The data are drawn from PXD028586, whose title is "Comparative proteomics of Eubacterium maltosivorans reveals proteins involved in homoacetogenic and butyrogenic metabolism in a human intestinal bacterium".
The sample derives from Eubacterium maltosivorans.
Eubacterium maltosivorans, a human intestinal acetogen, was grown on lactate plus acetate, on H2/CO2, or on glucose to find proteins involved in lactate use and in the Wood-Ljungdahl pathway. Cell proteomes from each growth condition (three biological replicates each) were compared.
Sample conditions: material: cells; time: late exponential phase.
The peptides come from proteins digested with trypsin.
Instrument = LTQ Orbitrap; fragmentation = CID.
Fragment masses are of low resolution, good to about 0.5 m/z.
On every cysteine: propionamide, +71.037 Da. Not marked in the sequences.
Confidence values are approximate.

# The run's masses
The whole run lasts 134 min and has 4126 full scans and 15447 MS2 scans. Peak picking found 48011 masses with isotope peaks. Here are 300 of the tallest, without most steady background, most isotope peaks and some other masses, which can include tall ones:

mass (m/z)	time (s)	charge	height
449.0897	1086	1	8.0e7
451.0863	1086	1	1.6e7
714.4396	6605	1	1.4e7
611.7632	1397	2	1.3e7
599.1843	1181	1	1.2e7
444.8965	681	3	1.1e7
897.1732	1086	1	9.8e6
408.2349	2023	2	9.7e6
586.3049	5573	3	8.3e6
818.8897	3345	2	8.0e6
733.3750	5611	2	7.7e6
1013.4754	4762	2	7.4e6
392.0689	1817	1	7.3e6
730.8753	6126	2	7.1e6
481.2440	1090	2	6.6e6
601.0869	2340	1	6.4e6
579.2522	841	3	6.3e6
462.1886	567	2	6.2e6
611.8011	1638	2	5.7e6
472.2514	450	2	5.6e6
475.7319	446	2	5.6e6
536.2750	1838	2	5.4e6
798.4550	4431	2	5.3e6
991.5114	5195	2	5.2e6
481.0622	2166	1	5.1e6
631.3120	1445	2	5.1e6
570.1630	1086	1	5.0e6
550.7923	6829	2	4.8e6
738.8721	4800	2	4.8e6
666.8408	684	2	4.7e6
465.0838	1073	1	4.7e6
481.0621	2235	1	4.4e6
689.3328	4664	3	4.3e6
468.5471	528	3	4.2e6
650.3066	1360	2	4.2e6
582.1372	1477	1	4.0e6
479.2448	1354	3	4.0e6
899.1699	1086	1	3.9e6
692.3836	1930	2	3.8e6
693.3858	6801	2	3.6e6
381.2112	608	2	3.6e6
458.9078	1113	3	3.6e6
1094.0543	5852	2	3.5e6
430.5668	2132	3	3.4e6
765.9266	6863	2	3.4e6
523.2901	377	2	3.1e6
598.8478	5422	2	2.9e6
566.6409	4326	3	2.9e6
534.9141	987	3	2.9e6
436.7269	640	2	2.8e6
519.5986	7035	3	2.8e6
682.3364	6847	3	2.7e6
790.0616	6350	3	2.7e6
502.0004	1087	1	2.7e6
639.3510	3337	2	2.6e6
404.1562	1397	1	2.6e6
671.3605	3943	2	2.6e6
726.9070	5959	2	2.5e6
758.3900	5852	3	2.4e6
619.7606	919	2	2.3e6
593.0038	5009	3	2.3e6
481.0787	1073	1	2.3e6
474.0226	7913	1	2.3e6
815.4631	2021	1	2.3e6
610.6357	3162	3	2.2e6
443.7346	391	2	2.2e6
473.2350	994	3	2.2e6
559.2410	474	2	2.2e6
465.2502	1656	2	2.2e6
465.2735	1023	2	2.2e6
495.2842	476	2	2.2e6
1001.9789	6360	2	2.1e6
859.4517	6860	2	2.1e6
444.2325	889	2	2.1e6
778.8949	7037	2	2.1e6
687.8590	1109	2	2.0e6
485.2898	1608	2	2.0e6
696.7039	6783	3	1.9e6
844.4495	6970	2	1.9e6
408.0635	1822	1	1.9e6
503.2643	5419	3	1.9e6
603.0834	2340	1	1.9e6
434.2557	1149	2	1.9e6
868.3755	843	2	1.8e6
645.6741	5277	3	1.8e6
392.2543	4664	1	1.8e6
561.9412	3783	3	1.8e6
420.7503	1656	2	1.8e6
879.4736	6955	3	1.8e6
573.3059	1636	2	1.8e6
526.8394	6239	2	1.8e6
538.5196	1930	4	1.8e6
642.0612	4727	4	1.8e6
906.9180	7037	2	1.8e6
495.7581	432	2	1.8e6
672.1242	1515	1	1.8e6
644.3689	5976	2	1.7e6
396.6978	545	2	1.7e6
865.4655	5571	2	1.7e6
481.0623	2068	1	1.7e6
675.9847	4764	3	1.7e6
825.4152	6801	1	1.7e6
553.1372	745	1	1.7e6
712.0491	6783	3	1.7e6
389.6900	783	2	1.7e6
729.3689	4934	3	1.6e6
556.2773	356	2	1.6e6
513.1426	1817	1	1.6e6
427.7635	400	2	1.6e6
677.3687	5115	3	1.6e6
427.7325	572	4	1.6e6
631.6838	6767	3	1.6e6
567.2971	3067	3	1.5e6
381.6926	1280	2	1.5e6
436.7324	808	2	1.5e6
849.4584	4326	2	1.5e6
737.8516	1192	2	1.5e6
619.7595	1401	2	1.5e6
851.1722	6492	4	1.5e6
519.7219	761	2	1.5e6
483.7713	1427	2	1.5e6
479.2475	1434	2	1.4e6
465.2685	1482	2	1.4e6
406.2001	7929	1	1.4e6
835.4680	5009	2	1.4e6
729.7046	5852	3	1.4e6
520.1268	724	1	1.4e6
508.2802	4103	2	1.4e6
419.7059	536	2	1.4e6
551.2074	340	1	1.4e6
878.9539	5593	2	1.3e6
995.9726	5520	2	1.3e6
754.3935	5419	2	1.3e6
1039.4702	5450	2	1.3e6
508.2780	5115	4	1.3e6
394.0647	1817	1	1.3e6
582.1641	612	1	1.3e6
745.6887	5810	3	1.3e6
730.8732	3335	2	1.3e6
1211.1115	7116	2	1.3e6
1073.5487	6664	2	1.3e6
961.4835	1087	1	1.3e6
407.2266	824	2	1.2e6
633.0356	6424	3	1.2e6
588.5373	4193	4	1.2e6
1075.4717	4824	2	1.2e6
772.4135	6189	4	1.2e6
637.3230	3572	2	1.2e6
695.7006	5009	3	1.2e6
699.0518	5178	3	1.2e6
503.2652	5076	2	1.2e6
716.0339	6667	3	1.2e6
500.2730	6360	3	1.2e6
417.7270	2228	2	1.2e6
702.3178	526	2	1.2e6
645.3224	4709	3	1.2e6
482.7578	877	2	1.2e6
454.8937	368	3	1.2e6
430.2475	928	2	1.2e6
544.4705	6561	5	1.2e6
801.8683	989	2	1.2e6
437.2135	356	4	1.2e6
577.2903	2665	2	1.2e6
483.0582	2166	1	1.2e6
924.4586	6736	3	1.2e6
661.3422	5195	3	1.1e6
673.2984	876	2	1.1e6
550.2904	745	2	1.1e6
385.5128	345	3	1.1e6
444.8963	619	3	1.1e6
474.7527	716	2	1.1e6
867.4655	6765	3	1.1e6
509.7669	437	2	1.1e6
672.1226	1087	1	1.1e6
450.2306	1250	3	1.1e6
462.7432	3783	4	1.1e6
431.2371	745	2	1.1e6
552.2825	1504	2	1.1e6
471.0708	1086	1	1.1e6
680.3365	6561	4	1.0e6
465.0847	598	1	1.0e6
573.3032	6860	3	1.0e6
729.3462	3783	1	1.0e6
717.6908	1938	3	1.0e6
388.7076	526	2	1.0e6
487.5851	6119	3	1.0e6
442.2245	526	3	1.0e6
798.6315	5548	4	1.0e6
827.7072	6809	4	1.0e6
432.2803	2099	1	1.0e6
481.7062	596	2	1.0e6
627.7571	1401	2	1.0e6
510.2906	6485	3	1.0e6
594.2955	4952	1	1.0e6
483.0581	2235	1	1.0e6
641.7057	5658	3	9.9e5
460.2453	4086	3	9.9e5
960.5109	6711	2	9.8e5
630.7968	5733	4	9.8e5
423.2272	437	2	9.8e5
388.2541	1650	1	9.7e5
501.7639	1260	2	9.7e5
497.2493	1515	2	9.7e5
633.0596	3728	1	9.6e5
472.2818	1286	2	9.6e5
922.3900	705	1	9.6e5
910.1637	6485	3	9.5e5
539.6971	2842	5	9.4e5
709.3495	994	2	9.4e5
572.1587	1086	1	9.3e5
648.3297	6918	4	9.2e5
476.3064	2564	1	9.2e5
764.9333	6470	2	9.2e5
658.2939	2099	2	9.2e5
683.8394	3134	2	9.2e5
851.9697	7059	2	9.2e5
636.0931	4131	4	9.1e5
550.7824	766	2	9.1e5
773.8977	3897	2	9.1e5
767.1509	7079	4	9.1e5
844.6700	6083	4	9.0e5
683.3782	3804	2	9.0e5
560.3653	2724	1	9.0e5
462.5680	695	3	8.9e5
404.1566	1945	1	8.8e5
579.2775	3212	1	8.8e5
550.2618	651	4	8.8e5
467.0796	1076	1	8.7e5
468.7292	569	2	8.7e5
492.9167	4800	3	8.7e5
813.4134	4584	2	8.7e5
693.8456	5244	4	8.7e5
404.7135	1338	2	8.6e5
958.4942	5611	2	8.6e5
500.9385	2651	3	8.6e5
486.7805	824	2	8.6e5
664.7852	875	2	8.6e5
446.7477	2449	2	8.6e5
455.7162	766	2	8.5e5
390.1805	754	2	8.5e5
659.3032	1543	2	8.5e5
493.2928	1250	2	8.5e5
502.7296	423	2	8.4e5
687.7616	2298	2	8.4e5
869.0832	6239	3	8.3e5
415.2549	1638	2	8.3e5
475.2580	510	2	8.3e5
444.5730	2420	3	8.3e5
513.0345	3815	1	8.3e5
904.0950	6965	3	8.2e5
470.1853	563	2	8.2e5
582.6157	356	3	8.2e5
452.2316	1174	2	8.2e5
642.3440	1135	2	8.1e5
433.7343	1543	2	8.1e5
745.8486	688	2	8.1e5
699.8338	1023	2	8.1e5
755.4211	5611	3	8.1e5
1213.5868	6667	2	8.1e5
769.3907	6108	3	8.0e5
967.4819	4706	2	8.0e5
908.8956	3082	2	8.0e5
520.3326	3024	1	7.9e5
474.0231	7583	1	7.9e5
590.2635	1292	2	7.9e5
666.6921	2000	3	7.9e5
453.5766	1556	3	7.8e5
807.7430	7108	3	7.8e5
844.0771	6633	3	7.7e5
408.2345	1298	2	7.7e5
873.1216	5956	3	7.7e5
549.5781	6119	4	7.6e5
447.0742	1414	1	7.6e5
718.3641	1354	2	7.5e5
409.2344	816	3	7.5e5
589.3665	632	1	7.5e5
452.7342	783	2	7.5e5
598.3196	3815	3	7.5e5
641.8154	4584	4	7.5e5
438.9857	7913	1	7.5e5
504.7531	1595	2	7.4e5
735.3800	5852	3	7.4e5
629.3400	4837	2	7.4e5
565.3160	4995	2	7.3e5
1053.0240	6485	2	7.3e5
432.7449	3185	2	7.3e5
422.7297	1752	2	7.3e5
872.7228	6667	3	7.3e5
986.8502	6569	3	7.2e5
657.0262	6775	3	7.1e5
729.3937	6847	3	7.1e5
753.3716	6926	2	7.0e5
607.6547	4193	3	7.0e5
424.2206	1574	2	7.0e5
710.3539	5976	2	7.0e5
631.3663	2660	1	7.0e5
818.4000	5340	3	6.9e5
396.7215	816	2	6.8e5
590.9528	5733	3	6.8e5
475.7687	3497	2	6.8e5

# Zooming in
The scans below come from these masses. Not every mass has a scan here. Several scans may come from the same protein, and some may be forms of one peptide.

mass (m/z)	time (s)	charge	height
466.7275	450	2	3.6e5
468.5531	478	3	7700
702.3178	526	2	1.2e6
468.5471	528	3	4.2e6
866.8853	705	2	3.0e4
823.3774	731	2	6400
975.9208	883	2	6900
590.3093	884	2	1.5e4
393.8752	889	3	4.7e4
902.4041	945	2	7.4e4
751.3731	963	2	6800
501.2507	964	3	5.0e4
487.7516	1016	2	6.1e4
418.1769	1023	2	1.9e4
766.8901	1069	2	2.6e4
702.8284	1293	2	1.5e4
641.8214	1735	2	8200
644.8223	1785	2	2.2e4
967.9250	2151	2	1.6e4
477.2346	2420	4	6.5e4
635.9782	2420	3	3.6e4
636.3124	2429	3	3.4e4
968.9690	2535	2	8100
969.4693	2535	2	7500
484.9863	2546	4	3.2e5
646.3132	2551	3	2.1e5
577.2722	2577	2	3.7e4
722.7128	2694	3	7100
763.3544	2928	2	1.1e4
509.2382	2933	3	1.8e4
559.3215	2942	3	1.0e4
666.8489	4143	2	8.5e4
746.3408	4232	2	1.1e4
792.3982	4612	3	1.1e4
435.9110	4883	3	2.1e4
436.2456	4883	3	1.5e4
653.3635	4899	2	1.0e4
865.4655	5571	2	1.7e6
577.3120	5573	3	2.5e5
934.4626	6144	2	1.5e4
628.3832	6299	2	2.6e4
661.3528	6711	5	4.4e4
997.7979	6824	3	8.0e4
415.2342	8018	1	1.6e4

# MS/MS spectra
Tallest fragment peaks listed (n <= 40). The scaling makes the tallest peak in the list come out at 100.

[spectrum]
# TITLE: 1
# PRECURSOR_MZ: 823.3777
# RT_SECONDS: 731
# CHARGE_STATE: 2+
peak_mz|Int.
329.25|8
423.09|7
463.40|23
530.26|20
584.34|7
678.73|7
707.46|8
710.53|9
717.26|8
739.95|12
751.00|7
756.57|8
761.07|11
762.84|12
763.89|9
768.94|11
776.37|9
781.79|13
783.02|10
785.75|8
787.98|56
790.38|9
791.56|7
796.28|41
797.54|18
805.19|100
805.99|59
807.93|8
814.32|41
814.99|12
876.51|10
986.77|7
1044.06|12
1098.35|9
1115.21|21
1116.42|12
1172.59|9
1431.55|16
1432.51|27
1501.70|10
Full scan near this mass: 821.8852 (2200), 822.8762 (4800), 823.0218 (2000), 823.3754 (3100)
Explained peaks: b(12) = 1115.21 | b(13) = 1172.59 | b(16) = 1431.55 | y(7)-H2O = 584.34 | b(12)-NH3 = 1098.35 | a(8) = 761.07 | precursor-H2O^2+ = 814.32
Call: KNSGGTEDSPAAGGSDPV 0.55; alternatively none of these 0.45
Protein: PTS glucose transporter subunit IIA (CPZ25_020425, A0A4P9CF28), if the peptide is right

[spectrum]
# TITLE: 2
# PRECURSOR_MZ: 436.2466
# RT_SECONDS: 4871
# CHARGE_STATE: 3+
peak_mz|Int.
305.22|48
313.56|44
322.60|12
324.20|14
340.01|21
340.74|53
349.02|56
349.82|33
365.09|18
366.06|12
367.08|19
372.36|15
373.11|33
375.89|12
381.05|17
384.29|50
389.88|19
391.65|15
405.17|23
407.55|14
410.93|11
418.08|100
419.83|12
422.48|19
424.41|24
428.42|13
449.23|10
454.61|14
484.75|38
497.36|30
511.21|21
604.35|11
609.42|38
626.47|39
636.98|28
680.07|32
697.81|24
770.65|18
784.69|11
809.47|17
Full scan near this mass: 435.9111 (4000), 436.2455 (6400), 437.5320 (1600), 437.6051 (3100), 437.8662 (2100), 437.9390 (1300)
Explained peaks: y(3) = 365.09 | y(5) = 609.42 | y(6)^2+ = 340.74 | y(7) = 809.47 | y(7)^2+ = 405.17 | b(4) = 384.29 | b(5) = 497.36 | b(6) = 626.47 | b(6)^2+ = 313.56 | b(7)^2+ = 349.02
Call: KASPLEAPFAFK picked at isotope +1 0.80; alternatively none of these 0.20
Protein: Glycine cleavage system H protein (gcvH, A0A4P9CAY5), if the peptide is right

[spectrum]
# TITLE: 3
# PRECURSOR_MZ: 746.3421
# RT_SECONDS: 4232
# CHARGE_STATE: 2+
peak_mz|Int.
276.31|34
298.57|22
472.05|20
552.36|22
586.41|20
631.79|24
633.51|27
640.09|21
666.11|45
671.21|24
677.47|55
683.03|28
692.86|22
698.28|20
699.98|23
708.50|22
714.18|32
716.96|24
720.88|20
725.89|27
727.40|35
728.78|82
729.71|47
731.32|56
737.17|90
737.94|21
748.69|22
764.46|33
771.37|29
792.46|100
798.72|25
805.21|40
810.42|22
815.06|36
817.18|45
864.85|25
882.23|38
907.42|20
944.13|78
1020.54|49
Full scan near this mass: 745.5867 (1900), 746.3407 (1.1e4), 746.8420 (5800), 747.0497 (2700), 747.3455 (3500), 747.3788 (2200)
Explained peaks: y(2) = 276.31 | y(5) = 677.47 | y(6) = 792.46 | y(8) = 1020.54 | precursor-H2O^2+ = 737.17
Call: DNIEDLDNCITR 0.90
Protein: PTS glucose transporter subunit IIA (CPZ25_020425, A0A4P9CF28)

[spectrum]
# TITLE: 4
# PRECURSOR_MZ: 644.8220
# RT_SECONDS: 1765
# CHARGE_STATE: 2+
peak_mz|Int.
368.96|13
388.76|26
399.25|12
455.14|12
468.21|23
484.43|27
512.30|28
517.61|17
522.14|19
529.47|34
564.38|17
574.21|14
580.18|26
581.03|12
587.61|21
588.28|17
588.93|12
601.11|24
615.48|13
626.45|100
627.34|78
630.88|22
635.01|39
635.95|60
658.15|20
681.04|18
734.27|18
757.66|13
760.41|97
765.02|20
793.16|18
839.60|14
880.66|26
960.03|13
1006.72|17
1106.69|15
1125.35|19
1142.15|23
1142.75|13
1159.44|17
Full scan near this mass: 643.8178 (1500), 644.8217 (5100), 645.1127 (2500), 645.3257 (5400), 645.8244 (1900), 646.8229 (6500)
Explained peaks: y(5) = 630.88 | y(6) = 760.41 | y(10)^2+ = 588.28 | b(6) = 658.15 | b(10) = 1142.15 | b(10)-NH3 = 1125.35 | precursor-H2O^2+ = 635.95
Call: LSDNVENQIEK 0.99
Protein: Phosphoglucosamine mutase (glmM, A0A4P9C6U3)

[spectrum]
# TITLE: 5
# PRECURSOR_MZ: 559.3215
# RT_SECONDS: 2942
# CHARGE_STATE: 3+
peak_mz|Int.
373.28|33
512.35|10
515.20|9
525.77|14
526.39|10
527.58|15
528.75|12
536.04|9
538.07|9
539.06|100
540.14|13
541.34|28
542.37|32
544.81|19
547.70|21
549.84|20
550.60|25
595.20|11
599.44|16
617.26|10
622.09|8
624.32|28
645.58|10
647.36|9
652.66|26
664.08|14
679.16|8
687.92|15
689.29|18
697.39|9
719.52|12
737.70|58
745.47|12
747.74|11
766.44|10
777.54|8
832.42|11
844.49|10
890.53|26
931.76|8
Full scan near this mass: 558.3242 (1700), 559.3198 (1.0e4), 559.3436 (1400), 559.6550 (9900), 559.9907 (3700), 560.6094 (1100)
Explained peaks: y(3) = 373.28 | y(5) = 617.26 | y(6) = 745.47 | y(7) = 844.49 | y(11)^2+ = 624.32 | y(12)^2+ = 687.92 | y(13)^2+ = 737.70 | b(8) = 832.42 | b(12)^2+ = 652.66
Call: TTVKDSSLVKEDLLK 0.99
Protein: PTS glucose transporter subunit IIA (CPZ25_020425, A0A4P9CF28)

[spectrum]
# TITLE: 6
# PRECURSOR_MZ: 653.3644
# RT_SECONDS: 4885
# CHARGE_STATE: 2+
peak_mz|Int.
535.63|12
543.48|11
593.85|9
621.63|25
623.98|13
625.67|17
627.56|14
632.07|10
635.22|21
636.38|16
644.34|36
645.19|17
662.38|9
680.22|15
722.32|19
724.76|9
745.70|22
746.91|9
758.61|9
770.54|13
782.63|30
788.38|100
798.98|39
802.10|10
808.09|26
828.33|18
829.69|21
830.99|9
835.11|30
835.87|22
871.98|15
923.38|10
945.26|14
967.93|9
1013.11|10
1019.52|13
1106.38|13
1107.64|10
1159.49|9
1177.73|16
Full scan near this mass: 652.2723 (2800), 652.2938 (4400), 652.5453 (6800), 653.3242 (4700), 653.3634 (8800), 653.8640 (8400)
Explained peaks: y(6) = 680.22 | y(9) = 1019.52 | y(10) = 1106.38 | y(11) = 1177.73 | b(11) = 1159.49 | b(9)-H2O = 923.38 | precursor-H2O^2+ = 644.34
Call: KASPLEAPFAFK 0.90
Protein: Glycine cleavage system H protein (gcvH, A0A4P9CAY5)

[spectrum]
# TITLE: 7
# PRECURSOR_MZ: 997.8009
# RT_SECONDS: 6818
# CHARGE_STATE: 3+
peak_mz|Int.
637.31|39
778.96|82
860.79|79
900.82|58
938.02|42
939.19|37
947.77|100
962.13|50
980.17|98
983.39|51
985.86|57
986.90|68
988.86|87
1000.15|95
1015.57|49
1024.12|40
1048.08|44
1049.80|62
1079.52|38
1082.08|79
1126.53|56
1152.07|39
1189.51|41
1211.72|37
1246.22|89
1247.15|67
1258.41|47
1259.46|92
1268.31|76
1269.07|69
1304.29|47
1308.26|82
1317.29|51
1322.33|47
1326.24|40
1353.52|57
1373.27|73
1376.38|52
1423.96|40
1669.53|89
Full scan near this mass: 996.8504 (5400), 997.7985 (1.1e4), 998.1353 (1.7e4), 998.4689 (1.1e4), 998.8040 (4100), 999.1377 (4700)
Explained peaks: y(9) = 1079.52 | y(17)^2+ = 988.86 | b(9) = 1015.57 | b(11) = 1259.46 | b(14)^2+ = 778.96 | b(19)^2+ = 1049.80 | b(23)^2+ = 1317.29
Call: VLESNEDLDDEPEAINEDAYANWIVK 0.60; alternatively none of these 0.40
Protein: Glycine cleavage system H protein (gcvH, A0A4P9CAY5), if the peptide is right

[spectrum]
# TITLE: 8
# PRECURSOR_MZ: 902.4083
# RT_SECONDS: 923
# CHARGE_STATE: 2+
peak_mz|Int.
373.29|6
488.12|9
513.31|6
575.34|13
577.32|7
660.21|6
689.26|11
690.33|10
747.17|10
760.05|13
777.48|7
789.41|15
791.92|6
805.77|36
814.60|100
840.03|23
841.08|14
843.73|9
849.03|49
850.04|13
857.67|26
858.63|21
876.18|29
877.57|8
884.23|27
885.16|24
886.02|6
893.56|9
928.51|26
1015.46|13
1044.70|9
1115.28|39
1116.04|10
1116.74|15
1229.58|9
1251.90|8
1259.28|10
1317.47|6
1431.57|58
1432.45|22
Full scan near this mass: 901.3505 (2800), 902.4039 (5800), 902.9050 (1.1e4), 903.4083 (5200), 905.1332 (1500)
Explained peaks: y(4) = 373.29 | y(5) = 488.12 | y(6) = 575.34 | y(8) = 689.26 | y(9) = 760.05 | y(11) = 928.51 | y(12) = 1015.46 | y(14) = 1259.28 | b(8) = 789.41 | b(9) = 876.18 | b(12) = 1115.28 | b(14) = 1229.58 | b(16) = 1431.57 | b(18)^2+ = 814.60 | b(19)-H2O^2+ = 849.03 | precursor-H2O^2+ = 893.56 | b(16) iso1 = 1432.45
Call: KNSGGTEDSPAAGGSDPVSA 0.99
Protein: PTS glucose transporter subunit IIA (CPZ25_020425, A0A4P9CF28)

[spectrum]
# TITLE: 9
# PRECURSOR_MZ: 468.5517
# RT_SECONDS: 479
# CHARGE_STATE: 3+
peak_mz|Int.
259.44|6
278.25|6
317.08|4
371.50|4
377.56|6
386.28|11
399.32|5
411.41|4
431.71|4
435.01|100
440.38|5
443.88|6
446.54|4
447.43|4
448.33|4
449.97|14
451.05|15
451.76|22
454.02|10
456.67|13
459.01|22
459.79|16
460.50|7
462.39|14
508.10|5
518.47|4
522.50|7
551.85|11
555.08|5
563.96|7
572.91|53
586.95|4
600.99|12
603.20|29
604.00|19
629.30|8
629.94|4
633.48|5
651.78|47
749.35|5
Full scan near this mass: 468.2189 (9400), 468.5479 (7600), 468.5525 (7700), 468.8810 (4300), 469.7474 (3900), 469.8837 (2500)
Explained peaks: y(4) = 518.47 | y(5) = 633.48 | y(10)^2+ = 603.20 | y(11)^2+ = 651.78 | b(7)^2+ = 386.28 | b(8)^2+ = 443.88 | b(10)^2+ = 572.91 | b(11)^2+ = 629.30 | y(11)^3+ or b(8)-H2O^2+ = 435.01
Call: TPGREDDDEEIK 0.99
Protein: PTS glucose transporter subunit IIA (CPZ25_020425, A0A4P9CF28)

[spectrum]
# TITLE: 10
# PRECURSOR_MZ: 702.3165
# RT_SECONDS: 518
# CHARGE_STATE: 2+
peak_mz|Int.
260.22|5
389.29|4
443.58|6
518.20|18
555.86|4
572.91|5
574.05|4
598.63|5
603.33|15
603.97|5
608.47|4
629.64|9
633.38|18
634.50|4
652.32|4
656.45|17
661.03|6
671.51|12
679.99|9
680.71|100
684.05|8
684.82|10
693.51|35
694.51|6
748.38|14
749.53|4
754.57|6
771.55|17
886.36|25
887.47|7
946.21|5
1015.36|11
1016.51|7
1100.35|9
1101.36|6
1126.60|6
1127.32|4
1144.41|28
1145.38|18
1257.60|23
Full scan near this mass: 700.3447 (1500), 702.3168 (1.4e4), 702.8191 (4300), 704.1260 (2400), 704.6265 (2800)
Same neutral mass as scan 9, at another charge. The peaks in common include that scan's b(10)^2+, b(11)^2+, y(4), y(5) and y(10)^2+.
Explained peaks: y(2) = 260.22 | y(3) = 389.29 | y(4) = 518.20 | y(5) = 633.38 | y(6) = 748.38 | y(10)^2+ = 603.33 | b(6) = 656.45 | b(7) = 771.55 | b(8) = 886.36 | b(9) = 1015.36 | b(10) = 1144.41 | b(10)^2+ = 572.91 | b(11) = 1257.60 | b(11)^2+ = 629.64 | b(10)-H2O = 1126.60 | b(10)-NH3 = 1127.32 | precursor-H2O^2+ = 693.51 | y(5) iso1 = 634.50 | y(6) iso1 = 749.53 | b(8) iso1 = 887.47 | b(9) iso1 = 1016.51 | b(10) iso1 = 1145.38
Call: TPGREDDDEEIK 0.99
Protein: PTS glucose transporter subunit IIA (CPZ25_020425, A0A4P9CF28)

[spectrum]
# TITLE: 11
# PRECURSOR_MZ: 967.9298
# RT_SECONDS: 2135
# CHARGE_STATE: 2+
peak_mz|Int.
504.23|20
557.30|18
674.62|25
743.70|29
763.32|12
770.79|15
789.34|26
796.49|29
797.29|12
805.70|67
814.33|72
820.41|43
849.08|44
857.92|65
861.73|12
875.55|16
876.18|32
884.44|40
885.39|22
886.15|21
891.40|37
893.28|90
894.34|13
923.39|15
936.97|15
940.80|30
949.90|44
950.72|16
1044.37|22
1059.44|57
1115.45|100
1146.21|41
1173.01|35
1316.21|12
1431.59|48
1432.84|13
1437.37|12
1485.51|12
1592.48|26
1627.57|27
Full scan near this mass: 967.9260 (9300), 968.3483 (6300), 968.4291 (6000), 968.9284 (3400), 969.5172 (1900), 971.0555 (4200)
Compared with scan 8, this peptide measures about 131.04 Da heavier. The peaks in common include scan 8's b(8), b(9), b(12), b(16) and b(18)^2+. Shifted by that mass: that scan's y(4) to 504.23 (y(5) here), y(8) to 820.41 (y(9) here), y(9) to 891.40 (y(10) here), y(11) to 1059.44 (y(12) here), y(12) to 1146.21 (y(13) here).
Explained peaks: y(5) = 504.23 | y(8) = 763.32 | y(9) = 820.41 | y(10) = 891.40 | y(12) = 1059.44 | y(13) = 1146.21 | b(8) = 789.34 | b(9) = 876.18 | b(11) = 1044.37 | b(12) = 1115.45 | b(16) = 1431.59 | b(18) = 1627.57 | b(18)^2+ = 814.33 | b(19)^2+ = 857.92 | b(20)^2+ = 893.28
Call: KNSGGTEDSPAAGGSDPVSAM 0.99
Protein: PTS glucose transporter subunit IIA (CPZ25_020425, A0A4P9CF28)

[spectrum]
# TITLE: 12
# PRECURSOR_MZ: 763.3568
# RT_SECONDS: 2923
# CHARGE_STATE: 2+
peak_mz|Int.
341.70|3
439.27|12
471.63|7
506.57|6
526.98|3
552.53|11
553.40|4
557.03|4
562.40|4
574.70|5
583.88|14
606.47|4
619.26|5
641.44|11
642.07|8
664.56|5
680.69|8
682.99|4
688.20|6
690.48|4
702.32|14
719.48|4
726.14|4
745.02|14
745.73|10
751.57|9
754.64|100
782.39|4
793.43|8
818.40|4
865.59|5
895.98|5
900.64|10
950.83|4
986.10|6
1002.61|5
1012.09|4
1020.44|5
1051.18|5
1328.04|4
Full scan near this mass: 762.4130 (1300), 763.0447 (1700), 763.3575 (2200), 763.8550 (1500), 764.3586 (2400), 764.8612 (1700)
Explained peaks: y(3) = 439.27 | y(4) = 552.53 | y(5) = 680.69 | y(6) = 793.43 | y(9)^2+ = 583.88 | y(10)^2+ = 641.44 | a(7) = 818.40 | precursor-H2O^2+ = 754.64 | y(4) iso1 = 553.40
Call: EDDDEEIKLYTR 0.99
Protein: PTS glucose transporter subunit IIA (CPZ25_020425, A0A4P9CF28)

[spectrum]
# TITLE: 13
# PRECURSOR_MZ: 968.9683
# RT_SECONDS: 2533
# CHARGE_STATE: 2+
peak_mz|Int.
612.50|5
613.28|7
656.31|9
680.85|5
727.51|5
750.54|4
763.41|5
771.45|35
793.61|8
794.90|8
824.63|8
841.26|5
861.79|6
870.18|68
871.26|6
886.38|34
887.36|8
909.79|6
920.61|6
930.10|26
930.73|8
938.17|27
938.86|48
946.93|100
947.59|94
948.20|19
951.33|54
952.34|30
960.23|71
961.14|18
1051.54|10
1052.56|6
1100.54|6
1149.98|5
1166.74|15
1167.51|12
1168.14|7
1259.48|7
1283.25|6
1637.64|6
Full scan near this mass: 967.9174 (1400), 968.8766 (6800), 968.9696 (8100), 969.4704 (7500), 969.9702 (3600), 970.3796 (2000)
Relative to scan 9, the neutral mass is about 533.29 Da heavier. Moved by the same mass, divided by the ion's charge: scan 9's y(4) to 1051.54 (y(8) here), y(5) to 1166.74 (y(9) here), y(10)^2+ to 870.18 (y(14)^2+ here).
Explained peaks: y(6) = 793.61 | y(8) = 1051.54 | y(9) = 1166.74 | y(12)^2+ = 763.41 | y(14)^2+ = 870.18 | b(6) = 656.31 | b(7) = 771.45 | b(8) = 886.38 | precursor-H2O^2+ = 960.23 | b(8) iso1 = 887.36 | y(8) iso1 = 1052.56
Call: TPGREDDDEEIKLYTR 0.99
Protein: PTS glucose transporter subunit IIA (CPZ25_020425, A0A4P9CF28)

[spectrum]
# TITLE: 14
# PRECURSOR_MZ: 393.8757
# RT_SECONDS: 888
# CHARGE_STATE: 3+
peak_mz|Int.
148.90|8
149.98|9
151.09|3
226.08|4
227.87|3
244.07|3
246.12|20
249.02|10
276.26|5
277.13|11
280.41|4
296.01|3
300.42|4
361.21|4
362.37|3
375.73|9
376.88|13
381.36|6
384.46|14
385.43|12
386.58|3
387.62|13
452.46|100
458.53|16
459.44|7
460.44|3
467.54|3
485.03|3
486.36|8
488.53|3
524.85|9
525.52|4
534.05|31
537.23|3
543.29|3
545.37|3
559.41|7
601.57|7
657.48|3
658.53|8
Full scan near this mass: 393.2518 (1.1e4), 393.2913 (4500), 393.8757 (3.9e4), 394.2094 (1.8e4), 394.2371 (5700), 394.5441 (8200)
Explained peaks: y(2) = 246.12 | y(3) = 361.21 | y(8)^2+ = 452.46 | y(9)^2+ = 534.05 | b(2) = 277.13 | y(9)-H2O^2+ = 524.85 | a(2) = 249.02
Call: LYTRADVDAR 0.98
Protein: PTS glucose transporter subunit IIA (CPZ25_020425, A0A4P9CF28)

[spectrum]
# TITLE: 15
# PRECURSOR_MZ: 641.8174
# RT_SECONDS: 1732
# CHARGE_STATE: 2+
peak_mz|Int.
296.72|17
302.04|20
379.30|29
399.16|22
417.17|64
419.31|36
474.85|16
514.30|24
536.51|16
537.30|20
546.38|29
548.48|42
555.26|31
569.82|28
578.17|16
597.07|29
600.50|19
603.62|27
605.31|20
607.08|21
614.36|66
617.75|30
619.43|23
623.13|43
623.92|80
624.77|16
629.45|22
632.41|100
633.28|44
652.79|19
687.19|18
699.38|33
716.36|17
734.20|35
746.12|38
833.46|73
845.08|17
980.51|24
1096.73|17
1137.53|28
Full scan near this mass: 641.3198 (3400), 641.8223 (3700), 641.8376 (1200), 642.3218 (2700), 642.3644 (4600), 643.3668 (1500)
Explained peaks: y(4) = 419.31 | y(5) = 548.48 | y(7) = 746.12 | y(8) = 833.46 | y(8)^2+ = 417.17 | y(9) = 980.51 | y(10)^2+ = 555.26 | b(3) = 302.04 | b(7) = 734.20 | y(10)-H2O^2+ = 546.38 | b(7)-H2O = 716.36 | precursor-H2O^2+ = 632.41
Call: GDEFSVVESGKK picked at isotope +1 0.99
Protein: Glycine cleavage system H protein (gcvH, A0A4P9CAY5)

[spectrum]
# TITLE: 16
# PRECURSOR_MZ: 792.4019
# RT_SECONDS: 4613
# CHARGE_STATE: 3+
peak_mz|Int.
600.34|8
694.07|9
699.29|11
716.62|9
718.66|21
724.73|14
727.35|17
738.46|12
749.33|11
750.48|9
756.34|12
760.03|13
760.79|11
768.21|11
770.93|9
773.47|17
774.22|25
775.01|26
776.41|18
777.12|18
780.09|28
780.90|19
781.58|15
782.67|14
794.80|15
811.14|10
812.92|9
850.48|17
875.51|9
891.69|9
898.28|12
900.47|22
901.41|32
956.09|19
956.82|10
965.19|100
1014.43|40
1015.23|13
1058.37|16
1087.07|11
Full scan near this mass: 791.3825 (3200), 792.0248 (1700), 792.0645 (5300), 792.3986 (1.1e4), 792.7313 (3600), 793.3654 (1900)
Explained peaks: y(7) = 875.51 | y(15)^2+ = 900.47 | y(16)^2+ = 965.19 | y(17)^2+ = 1014.43 | y(18)^2+ = 1058.37 | b(13)^2+ = 694.07
Call: SDGSVETLDQPEKIYVDHITK picked at isotope +1 0.80; alternatively none of these 0.20
Protein: Phosphoglucosamine mutase (glmM, A0A4P9C6U3), if the peptide is right

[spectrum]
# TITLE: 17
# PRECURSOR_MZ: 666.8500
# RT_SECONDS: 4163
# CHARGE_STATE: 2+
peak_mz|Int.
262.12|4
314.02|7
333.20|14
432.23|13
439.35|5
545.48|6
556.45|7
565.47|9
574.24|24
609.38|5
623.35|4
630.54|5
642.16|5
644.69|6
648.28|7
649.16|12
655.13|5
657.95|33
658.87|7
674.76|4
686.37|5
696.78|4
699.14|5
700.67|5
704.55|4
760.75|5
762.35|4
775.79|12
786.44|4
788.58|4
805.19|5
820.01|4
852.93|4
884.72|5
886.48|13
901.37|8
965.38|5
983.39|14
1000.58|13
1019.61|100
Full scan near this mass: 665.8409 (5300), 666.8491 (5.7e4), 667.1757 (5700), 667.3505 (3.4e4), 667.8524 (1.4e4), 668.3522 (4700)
Explained peaks: y(2) = 262.12 | y(3) = 333.20 | y(4) = 432.23 | y(5) = 545.48 | y(9) = 1019.61 | y(10)^2+ = 574.24 | b(3) = 314.02 | b(8) = 901.37 | b(9) = 1000.58 | y(10)-H2O^2+ = 565.47 | b(6)-NH3 = 642.16 | b(9)-NH3 = 983.39 | precursor-H2O^2+ = 657.95
Call: ANQPFTEIVASR 0.99
Protein: PTS glucose transporter subunit IIA (CPZ25_020425, A0A4P9CF28)

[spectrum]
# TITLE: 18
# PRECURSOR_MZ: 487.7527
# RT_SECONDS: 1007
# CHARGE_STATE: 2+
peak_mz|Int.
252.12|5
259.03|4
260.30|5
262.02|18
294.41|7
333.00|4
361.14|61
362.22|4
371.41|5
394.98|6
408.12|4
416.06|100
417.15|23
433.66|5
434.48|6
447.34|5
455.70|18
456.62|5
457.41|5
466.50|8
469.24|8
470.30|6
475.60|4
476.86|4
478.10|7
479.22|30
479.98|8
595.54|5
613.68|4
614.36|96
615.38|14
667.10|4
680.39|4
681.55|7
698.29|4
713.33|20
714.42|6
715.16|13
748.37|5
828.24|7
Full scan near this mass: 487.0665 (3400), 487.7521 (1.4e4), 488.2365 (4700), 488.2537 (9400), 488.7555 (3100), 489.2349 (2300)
Explained peaks: y(2) = 260.30 | y(5) = 614.36 | y(6) = 713.33 | b(2) = 262.02 | b(3) = 361.14 | b(6) = 715.16 | b(7) = 828.24 | b(6)-NH3 = 698.29 | a(3) = 333.00 | b(3) iso1 = 362.22 | y(5) iso1 = 615.38 | y(6) iso1 = 714.42
Call: M[Oxidation]NVPQELK 0.99
Protein: Glycine cleavage system H protein (gcvH, A0A4P9CAY5)

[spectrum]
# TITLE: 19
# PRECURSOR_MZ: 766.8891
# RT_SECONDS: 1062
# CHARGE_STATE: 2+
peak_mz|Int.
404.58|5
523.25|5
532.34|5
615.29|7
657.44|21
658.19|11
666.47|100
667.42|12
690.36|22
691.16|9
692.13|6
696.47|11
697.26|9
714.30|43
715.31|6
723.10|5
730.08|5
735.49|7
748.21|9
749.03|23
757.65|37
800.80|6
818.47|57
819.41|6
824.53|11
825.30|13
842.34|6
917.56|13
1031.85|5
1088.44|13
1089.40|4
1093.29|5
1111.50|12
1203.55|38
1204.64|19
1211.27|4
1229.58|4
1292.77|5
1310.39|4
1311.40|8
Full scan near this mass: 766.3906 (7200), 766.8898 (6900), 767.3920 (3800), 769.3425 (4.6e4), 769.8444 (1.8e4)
Explained peaks: no assignments
Call: no confident match

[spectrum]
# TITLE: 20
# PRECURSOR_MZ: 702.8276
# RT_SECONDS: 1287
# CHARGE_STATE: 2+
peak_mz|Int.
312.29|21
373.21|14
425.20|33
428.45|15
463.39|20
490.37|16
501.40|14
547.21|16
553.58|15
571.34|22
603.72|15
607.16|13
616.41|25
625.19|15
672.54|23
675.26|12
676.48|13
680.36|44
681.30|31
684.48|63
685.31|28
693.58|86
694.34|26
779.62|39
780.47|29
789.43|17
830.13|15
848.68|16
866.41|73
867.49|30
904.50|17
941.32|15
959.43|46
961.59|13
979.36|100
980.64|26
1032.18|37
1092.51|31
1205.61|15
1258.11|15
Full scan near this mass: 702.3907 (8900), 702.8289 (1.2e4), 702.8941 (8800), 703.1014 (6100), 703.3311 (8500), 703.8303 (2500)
Explained peaks: y(3) = 373.21 | y(4) = 501.40 | y(5) = 616.41 | y(8) = 959.43 | b(7) = 676.48 | b(8) = 789.43 | b(9) = 904.50 | precursor-H2O^2+ = 693.58
Call: SDGSVETLDQPEK 0.99
Protein: Phosphoglucosamine mutase (glmM, A0A4P9C6U3)

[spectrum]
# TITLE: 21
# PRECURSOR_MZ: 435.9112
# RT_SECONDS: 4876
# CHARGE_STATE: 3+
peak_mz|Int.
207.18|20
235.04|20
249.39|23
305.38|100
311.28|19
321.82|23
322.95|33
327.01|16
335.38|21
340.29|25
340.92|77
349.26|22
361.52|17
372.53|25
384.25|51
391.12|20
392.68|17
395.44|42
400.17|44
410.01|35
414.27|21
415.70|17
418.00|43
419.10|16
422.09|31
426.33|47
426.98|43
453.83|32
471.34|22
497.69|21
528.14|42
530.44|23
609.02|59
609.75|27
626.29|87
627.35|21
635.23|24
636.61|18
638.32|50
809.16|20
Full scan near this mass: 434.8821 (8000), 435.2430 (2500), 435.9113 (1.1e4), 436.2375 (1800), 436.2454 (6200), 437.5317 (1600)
Explained peaks: y(6)^2+ = 340.92 | b(4) = 384.25 | b(5)^2+ = 249.39 | b(6) = 626.29 | b(7)^2+ = 349.26 | b(9)^2+ = 471.34 | b(6) iso1 = 627.35
Call: KASPLEAPFAFK 0.90
Protein: Glycine cleavage system H protein (gcvH, A0A4P9CAY5)

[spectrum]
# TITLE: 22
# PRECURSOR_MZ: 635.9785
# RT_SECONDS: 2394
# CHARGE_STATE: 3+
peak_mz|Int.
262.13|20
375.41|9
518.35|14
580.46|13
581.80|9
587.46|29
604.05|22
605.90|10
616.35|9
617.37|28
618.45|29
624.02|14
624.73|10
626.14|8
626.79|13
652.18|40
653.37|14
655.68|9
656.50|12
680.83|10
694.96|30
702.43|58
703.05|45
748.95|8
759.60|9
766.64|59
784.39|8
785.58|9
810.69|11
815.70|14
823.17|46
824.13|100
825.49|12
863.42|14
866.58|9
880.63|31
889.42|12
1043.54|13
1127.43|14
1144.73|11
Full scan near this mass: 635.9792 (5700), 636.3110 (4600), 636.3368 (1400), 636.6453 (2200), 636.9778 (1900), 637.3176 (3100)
Relative to scan 9, this peptide measures about 502.28 Da heavier. Recurring here: that scan's y(4) and y(11)^2+. Shifted by that mass, divided by the ion's charge: that scan's b(8)^2+ to 694.96 (b(12)^2+ here), b(10)^2+ to 824.13 (b(14)^2+ here), b(11)^2+ to 880.63 (b(15)^2+ here).
Explained peaks: y(4) = 518.35 | y(7) = 863.42 | y(11)^2+ = 652.18 | y(12)^2+ = 702.43 | y(13)^2+ = 766.64 | y(14)^2+ = 823.17 | b(2) = 262.13 | b(9) = 1043.54 | b(12)^2+ = 694.96 | b(13)^2+ = 759.60 | b(14)^2+ = 824.13 | b(15)^2+ = 880.63 | y(5)-NH3 = 616.35
Call: FNLKTPGREDDDEEIK 0.99
Protein: PTS glucose transporter subunit IIA (CPZ25_020425, A0A4P9CF28)

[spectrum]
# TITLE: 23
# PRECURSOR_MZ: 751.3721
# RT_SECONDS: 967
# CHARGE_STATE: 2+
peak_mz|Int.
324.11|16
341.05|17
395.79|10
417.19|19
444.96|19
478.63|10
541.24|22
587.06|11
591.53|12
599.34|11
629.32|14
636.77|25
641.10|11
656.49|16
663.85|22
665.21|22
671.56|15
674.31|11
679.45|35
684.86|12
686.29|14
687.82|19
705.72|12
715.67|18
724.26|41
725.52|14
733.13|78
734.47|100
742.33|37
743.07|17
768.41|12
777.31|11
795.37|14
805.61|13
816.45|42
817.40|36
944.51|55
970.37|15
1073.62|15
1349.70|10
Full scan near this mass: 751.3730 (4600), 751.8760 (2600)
Explained peaks: y(4) = 417.19 | y(6) = 679.45 | y(7) = 816.45 | y(8) = 944.51 | y(9) = 1073.62 | y(10)^2+ = 587.06 | b(6) = 686.29 | b(8) = 970.37 | precursor-H2O^2+ = 742.33
Call: ISEVEKHFDGQGR 0.99
Protein: Phosphoglucosamine mutase (glmM, A0A4P9C6U3)

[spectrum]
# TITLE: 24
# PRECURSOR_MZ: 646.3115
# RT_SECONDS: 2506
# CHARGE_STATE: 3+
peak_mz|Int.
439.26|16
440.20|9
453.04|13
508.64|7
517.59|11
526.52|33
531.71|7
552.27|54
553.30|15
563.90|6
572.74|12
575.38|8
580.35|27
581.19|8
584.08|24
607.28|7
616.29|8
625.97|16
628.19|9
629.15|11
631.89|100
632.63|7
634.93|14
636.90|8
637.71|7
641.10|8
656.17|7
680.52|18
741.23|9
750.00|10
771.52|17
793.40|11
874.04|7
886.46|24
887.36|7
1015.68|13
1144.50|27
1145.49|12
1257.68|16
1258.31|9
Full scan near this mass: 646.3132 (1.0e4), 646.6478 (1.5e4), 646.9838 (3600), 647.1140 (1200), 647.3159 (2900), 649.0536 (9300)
Same neutral mass as scan 13, at another charge and at about the same time. Recurring here: scan 13's b(6), b(7), b(8) and y(6).
Explained peaks: y(3) = 439.26 | y(4) = 552.27 | y(5) = 680.52 | y(6) = 793.40 | y(8)^2+ = 526.52 | y(9)^2+ = 584.08 | b(6) = 656.17 | b(7) = 771.52 | b(8) = 886.46 | b(9) = 1015.68 | b(9)^2+ = 508.64 | b(10) = 1144.50 | b(10)^2+ = 572.74 | b(11) = 1257.68 | b(13)^2+ = 750.00 | y(8)-H2O^2+ = 517.59 | y(10)-H2O^2+ = 632.63 | b(10)-H2O^2+ = 563.90 | b(13)-H2O^2+ = 741.23 | y(4) iso1 = 553.30 | b(8) iso1 = 887.36 | b(10) iso1 = 1145.49
Call: TPGREDDDEEIKLYTR 0.99
Protein: PTS glucose transporter subunit IIA (CPZ25_020425, A0A4P9CF28)

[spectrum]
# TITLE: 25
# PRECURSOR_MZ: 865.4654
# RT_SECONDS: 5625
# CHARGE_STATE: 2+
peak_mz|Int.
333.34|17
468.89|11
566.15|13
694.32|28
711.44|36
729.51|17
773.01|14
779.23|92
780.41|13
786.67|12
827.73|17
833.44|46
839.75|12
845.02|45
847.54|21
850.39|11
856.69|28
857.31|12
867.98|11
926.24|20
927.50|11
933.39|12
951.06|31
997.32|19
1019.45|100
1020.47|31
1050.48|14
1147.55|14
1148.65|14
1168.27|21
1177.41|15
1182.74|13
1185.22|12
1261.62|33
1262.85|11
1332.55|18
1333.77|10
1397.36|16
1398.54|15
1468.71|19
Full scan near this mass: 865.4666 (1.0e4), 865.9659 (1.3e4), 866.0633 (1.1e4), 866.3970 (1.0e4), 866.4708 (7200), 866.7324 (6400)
Compared with scan 17, the neutral mass is about 397.23 Da heavier. Shared peaks include that scan's y(3) and y(9). Moved by the same mass: scan 17's b(3) to 711.44 (b(8) here).
Explained peaks: y(3) = 333.34 | y(9) = 1019.45 | y(10) = 1147.55 | y(11) = 1261.62 | y(12) = 1332.55 | b(8) = 711.44 | b(15) = 1468.71 | b(7)-NH3 = 566.15 | b(8)-NH3 = 694.32 | precursor-H2O^2+ = 856.69 | y(9) iso1 = 1020.47
Call: AAALAANQPFTEIVASR 0.90
Protein: PTS glucose transporter subunit IIA (CPZ25_020425, A0A4P9CF28)

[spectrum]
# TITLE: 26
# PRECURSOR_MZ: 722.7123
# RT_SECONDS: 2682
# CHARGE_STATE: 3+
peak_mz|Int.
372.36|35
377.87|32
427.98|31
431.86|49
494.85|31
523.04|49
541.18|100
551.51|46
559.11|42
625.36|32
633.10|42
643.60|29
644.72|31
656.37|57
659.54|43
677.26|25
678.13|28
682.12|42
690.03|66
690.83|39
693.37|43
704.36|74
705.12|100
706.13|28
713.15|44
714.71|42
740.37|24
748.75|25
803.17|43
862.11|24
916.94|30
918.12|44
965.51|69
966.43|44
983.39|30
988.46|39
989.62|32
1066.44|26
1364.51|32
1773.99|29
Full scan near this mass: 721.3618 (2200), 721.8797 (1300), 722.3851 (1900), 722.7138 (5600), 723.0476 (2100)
Explained peaks: y(5) = 643.60 | y(8) = 988.46 | y(8)^2+ = 494.85 | y(9)^2+ = 551.51 | y(10)^2+ = 633.10 | y(14)^2+ = 862.11 | y(16)^2+ = 983.39 | y(5)-H2O = 625.36 | y(15)-H2O^2+ = 916.94
Call: VTNQTKNDYLTDEVIQKR picked at isotope +1 0.60; alternatively VTN[Deamidated]QTKNDYLTDEVIQKR 0.10; alternatively VTNQTKN[Deamidated]DYLTDEVIQKR 0.10; alternatively none of these 0.20
The 1 Da shift has two readings: isotope or deamidation.
Protein: Phosphoglucosamine mutase (glmM, A0A4P9C6U3)

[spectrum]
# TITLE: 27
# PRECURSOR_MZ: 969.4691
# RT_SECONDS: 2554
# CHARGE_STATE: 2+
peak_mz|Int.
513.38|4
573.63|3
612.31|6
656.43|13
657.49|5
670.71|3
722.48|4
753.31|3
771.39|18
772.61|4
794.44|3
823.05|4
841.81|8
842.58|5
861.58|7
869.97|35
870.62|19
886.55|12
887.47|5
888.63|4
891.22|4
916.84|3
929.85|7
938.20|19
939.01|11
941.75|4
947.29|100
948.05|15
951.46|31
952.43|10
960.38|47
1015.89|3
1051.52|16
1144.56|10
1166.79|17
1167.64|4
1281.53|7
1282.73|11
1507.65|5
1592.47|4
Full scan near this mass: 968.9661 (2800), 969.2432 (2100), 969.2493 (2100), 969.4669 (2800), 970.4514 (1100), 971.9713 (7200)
Explained peaks: y(8) = 1051.52 | y(9) = 1166.79 | y(13)^2+ = 841.81 | y(14)^2+ = 869.97 | b(6) = 656.43 | b(7) = 771.39 | b(8) = 886.55 | b(10) = 1144.56 | y(12)-H2O = 1507.65 | b(7)-H2O = 753.31 | a(5) = 513.38 | precursor-H2O^2+ = 960.38 | b(6) iso1 = 657.49 | b(8) iso1 = 887.47 | y(9) iso1 = 1167.64
Call: TPGREDDDEEIKLYTR picked at isotope +1 0.90
Protein: PTS glucose transporter subunit IIA (CPZ25_020425, A0A4P9CF28)

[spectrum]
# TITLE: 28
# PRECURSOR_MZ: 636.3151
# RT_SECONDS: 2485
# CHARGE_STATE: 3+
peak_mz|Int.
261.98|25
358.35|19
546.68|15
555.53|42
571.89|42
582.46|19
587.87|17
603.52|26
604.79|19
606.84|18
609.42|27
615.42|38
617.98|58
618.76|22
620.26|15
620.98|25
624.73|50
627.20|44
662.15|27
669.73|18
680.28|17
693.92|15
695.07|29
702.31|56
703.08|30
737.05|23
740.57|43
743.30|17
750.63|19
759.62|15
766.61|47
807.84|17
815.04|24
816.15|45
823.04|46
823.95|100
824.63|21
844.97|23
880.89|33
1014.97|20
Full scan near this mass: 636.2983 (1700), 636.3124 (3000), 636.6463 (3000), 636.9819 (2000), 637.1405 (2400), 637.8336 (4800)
Explained peaks: y(10)^2+ = 603.52 | y(12)^2+ = 702.31 | y(13)^2+ = 766.61 | y(14)^2+ = 823.04 | b(2) = 261.98 | b(12)^2+ = 695.07 | b(13)^2+ = 759.62 | b(14)^2+ = 823.95 | b(15)^2+ = 880.89 | b(14)-H2O^2+ = 815.04
Call: FNLKTPGREDDDEEIK picked at isotope +1 0.99
Protein: PTS glucose transporter subunit IIA (CPZ25_020425, A0A4P9CF28)

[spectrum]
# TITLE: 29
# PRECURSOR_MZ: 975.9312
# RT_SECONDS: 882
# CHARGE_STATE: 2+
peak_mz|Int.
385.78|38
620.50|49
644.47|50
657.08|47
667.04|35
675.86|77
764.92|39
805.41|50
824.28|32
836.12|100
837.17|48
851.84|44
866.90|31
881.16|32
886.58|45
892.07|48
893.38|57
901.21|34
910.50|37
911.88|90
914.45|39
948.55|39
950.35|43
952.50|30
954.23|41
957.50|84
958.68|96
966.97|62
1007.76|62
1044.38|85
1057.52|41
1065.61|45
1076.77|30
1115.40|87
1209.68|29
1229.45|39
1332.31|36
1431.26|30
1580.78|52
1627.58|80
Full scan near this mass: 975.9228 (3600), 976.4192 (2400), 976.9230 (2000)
Explained peaks: y(9) = 836.12 | b(11) = 1044.38 | b(12) = 1115.40 | b(14) = 1229.45 | b(17)^2+ = 764.92 | b(18) = 1627.58 | precursor-H2O^2+ = 966.97 | y(9) iso1 = 837.17
Call: KNSGGTEDSPAAGGSDPVSAM[Oxidation] 0.35; alternatively none of these 0.65
Protein: PTS glucose transporter subunit IIA (CPZ25_020425, A0A4P9CF28), if the peptide is right

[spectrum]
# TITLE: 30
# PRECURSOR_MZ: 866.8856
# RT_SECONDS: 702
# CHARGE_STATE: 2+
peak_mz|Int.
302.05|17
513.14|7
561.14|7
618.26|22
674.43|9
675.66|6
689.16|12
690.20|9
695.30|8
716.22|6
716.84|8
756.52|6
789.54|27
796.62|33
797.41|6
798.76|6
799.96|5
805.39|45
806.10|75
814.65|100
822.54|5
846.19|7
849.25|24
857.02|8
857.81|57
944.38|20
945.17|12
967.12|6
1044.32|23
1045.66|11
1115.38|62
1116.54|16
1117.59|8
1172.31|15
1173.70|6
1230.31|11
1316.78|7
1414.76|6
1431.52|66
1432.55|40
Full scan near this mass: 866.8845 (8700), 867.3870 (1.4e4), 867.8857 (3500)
Compared with scan 8, the neutral mass is about 71.05 Da lighter. Recurring here: that scan's b(8), b(12), b(16) and b(18)^2+. Shifted by that mass: scan 8's y(8) to 618.26 (y(7) here), y(9) to 689.16 (y(8) here), y(12) to 944.38 (y(11) here).
Explained peaks: y(6) = 561.14 | y(7) = 618.26 | y(8) = 689.16 | y(11) = 944.38 | b(7) = 674.43 | b(8) = 789.54 | b(11) = 1044.32 | b(12) = 1115.38 | b(13) = 1172.31 | b(16) = 1431.52 | b(16)^2+ = 716.22 | b(18)^2+ = 814.65 | y(3) or a(3) = 302.05 | precursor-H2O^2+ = 857.81 | b(12) iso1 = 1116.54 | b(16) iso1 = 1432.55
Call: KNSGGTEDSPAAGGSDPVS 0.99
Protein: PTS glucose transporter subunit IIA (CPZ25_020425, A0A4P9CF28)

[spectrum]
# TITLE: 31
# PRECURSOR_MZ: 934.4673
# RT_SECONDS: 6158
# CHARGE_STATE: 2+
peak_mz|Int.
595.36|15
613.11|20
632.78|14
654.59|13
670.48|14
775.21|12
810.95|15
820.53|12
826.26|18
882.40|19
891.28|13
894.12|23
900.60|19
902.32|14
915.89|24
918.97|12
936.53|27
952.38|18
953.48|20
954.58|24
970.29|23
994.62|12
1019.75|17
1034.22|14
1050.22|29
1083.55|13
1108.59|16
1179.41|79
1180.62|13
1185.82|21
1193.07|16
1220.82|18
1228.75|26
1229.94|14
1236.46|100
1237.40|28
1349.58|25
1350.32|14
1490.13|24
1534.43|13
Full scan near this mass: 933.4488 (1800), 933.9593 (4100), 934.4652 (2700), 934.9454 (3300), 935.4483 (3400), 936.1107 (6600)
Explained peaks: no assignments
Call: no confident match

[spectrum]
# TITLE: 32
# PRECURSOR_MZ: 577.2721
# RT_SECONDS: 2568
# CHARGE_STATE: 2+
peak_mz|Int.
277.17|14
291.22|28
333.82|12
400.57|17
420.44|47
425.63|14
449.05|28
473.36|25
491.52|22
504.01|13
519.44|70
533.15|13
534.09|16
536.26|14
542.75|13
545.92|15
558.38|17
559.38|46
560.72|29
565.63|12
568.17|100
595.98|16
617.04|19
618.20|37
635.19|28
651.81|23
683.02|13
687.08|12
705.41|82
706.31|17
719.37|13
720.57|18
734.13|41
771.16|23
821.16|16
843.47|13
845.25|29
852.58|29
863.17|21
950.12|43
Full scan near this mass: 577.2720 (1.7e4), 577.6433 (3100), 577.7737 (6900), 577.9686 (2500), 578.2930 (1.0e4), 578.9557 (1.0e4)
Explained peaks: y(3) = 291.22 | y(5) = 519.44 | y(6) = 618.20 | y(7) = 705.41 | y(8) = 852.58 | y(9)^2+ = 491.52 | b(4) = 449.05 | b(5) = 536.26 | b(6) = 635.19 | b(7) = 734.13 | b(8) = 863.17 | b(9) = 950.12 | b(8)-H2O = 845.25 | precursor-H2O^2+ = 568.17 | y(7) iso1 = 706.31
Call: GDEFSVVESGK 0.99
Protein: Glycine cleavage system H protein (gcvH, A0A4P9CAY5)

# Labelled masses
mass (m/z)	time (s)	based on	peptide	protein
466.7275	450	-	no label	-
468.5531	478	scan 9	TPGREDDDEEIK	PTS glucose transporter subunit IIA (A0A4P9CF28)
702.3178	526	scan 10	TPGREDDDEEIK	PTS glucose transporter subunit IIA (A0A4P9CF28)
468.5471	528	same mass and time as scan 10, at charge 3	TPGREDDDEEIK	PTS glucose transporter subunit IIA (A0A4P9CF28)
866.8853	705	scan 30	KNSGGTEDSPAAGGSDPVS	PTS glucose transporter subunit IIA (A0A4P9CF28)
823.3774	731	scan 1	KNSGGTEDSPAAGGSDPV (uncertain)	PTS glucose transporter subunit IIA (A0A4P9CF28), if the peptide is right
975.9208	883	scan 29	KNSGGTEDSPAAGGSDPVSAM[Oxidation] (only a guess)	PTS glucose transporter subunit IIA (A0A4P9CF28), if the peptide is right
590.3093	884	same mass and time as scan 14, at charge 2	LYTRADVDAR	PTS glucose transporter subunit IIA (A0A4P9CF28)
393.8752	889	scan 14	LYTRADVDAR	PTS glucose transporter subunit IIA (A0A4P9CF28)
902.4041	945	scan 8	KNSGGTEDSPAAGGSDPVSA	PTS glucose transporter subunit IIA (A0A4P9CF28)
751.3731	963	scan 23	ISEVEKHFDGQGR	glmM
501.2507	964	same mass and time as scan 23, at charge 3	ISEVEKHFDGQGR	glmM
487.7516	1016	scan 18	M[Oxidation]NVPQELK	gcvH
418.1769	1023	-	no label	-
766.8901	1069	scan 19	no label	-
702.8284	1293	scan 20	SDGSVETLDQPEK	glmM
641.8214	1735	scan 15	GDEFSVVESGKK picked at isotope +1	gcvH
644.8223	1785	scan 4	LSDNVENQIEK	glmM
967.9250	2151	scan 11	KNSGGTEDSPAAGGSDPVSAM	PTS glucose transporter subunit IIA (A0A4P9CF28)
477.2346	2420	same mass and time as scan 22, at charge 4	FNLKTPGREDDDEEIK	PTS glucose transporter subunit IIA (A0A4P9CF28)
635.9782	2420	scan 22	FNLKTPGREDDDEEIK	PTS glucose transporter subunit IIA (A0A4P9CF28)
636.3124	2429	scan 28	FNLKTPGREDDDEEIK picked at isotope +1	PTS glucose transporter subunit IIA (A0A4P9CF28)
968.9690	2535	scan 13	TPGREDDDEEIKLYTR	PTS glucose transporter subunit IIA (A0A4P9CF28)
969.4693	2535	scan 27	TPGREDDDEEIKLYTR picked at isotope +1	PTS glucose transporter subunit IIA (A0A4P9CF28)
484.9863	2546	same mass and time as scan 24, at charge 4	TPGREDDDEEIKLYTR	PTS glucose transporter subunit IIA (A0A4P9CF28)
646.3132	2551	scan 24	TPGREDDDEEIKLYTR	PTS glucose transporter subunit IIA (A0A4P9CF28)
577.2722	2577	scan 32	GDEFSVVESGK	gcvH
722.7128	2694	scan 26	VTNQTKNDYLTDEVIQKR picked at isotope +1 (uncertain)	glmM
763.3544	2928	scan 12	EDDDEEIKLYTR	PTS glucose transporter subunit IIA (A0A4P9CF28)
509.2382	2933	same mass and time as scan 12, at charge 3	EDDDEEIKLYTR	PTS glucose transporter subunit IIA (A0A4P9CF28)
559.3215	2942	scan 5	TTVKDSSLVKEDLLK	PTS glucose transporter subunit IIA (A0A4P9CF28)
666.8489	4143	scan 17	ANQPFTEIVASR	PTS glucose transporter subunit IIA (A0A4P9CF28)
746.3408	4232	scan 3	DNIEDLDNCITR	PTS glucose transporter subunit IIA (A0A4P9CF28)
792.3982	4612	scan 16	SDGSVETLDQPEKIYVDHITK picked at isotope +1 (uncertain)	glmM, if the peptide is right
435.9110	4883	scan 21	KASPLEAPFAFK	gcvH
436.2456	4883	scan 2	KASPLEAPFAFK picked at isotope +1 (uncertain)	gcvH, if the peptide is right
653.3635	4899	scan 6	KASPLEAPFAFK	gcvH
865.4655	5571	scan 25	AAALAANQPFTEIVASR	PTS glucose transporter subunit IIA (A0A4P9CF28)
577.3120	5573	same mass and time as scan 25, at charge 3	AAALAANQPFTEIVASR	PTS glucose transporter subunit IIA (A0A4P9CF28)
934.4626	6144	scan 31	no label	-
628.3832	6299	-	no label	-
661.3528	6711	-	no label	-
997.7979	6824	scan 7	VLESNEDLDDEPEAINEDAYANWIVK (uncertain)	gcvH, if the peptide is right
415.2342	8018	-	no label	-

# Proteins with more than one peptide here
- Scans 3, 5, 8, 9, 10, 11, 12, 13, 14, 17, 22, 24, 25, 27, 28 and 30: 12 peptides of PTS glucose transporter subunit IIA (CPZ25_020425, A0A4P9CF28). These scans cover residues 134-150, 445-491, 500-511 and 514-528 of its 743 residues. Scans 1 and 29 may belong here too.
- Scans 4, 20, 23 and 26: 4 peptides of Phosphoglucosamine mutase (glmM, A0A4P9C6U3). These scans cover residues 119-129, 141-153 and 374-404 of its 444 residues. Scan 16 may belong here too.
- Scans 6, 15, 18, 21 and 32: 4 peptides of Glycine cleavage system H protein (gcvH, A0A4P9CAY5). These scans cover residues 1-8 and 54-76 of its 126 residues. Scans 2 and 7 may belong here too.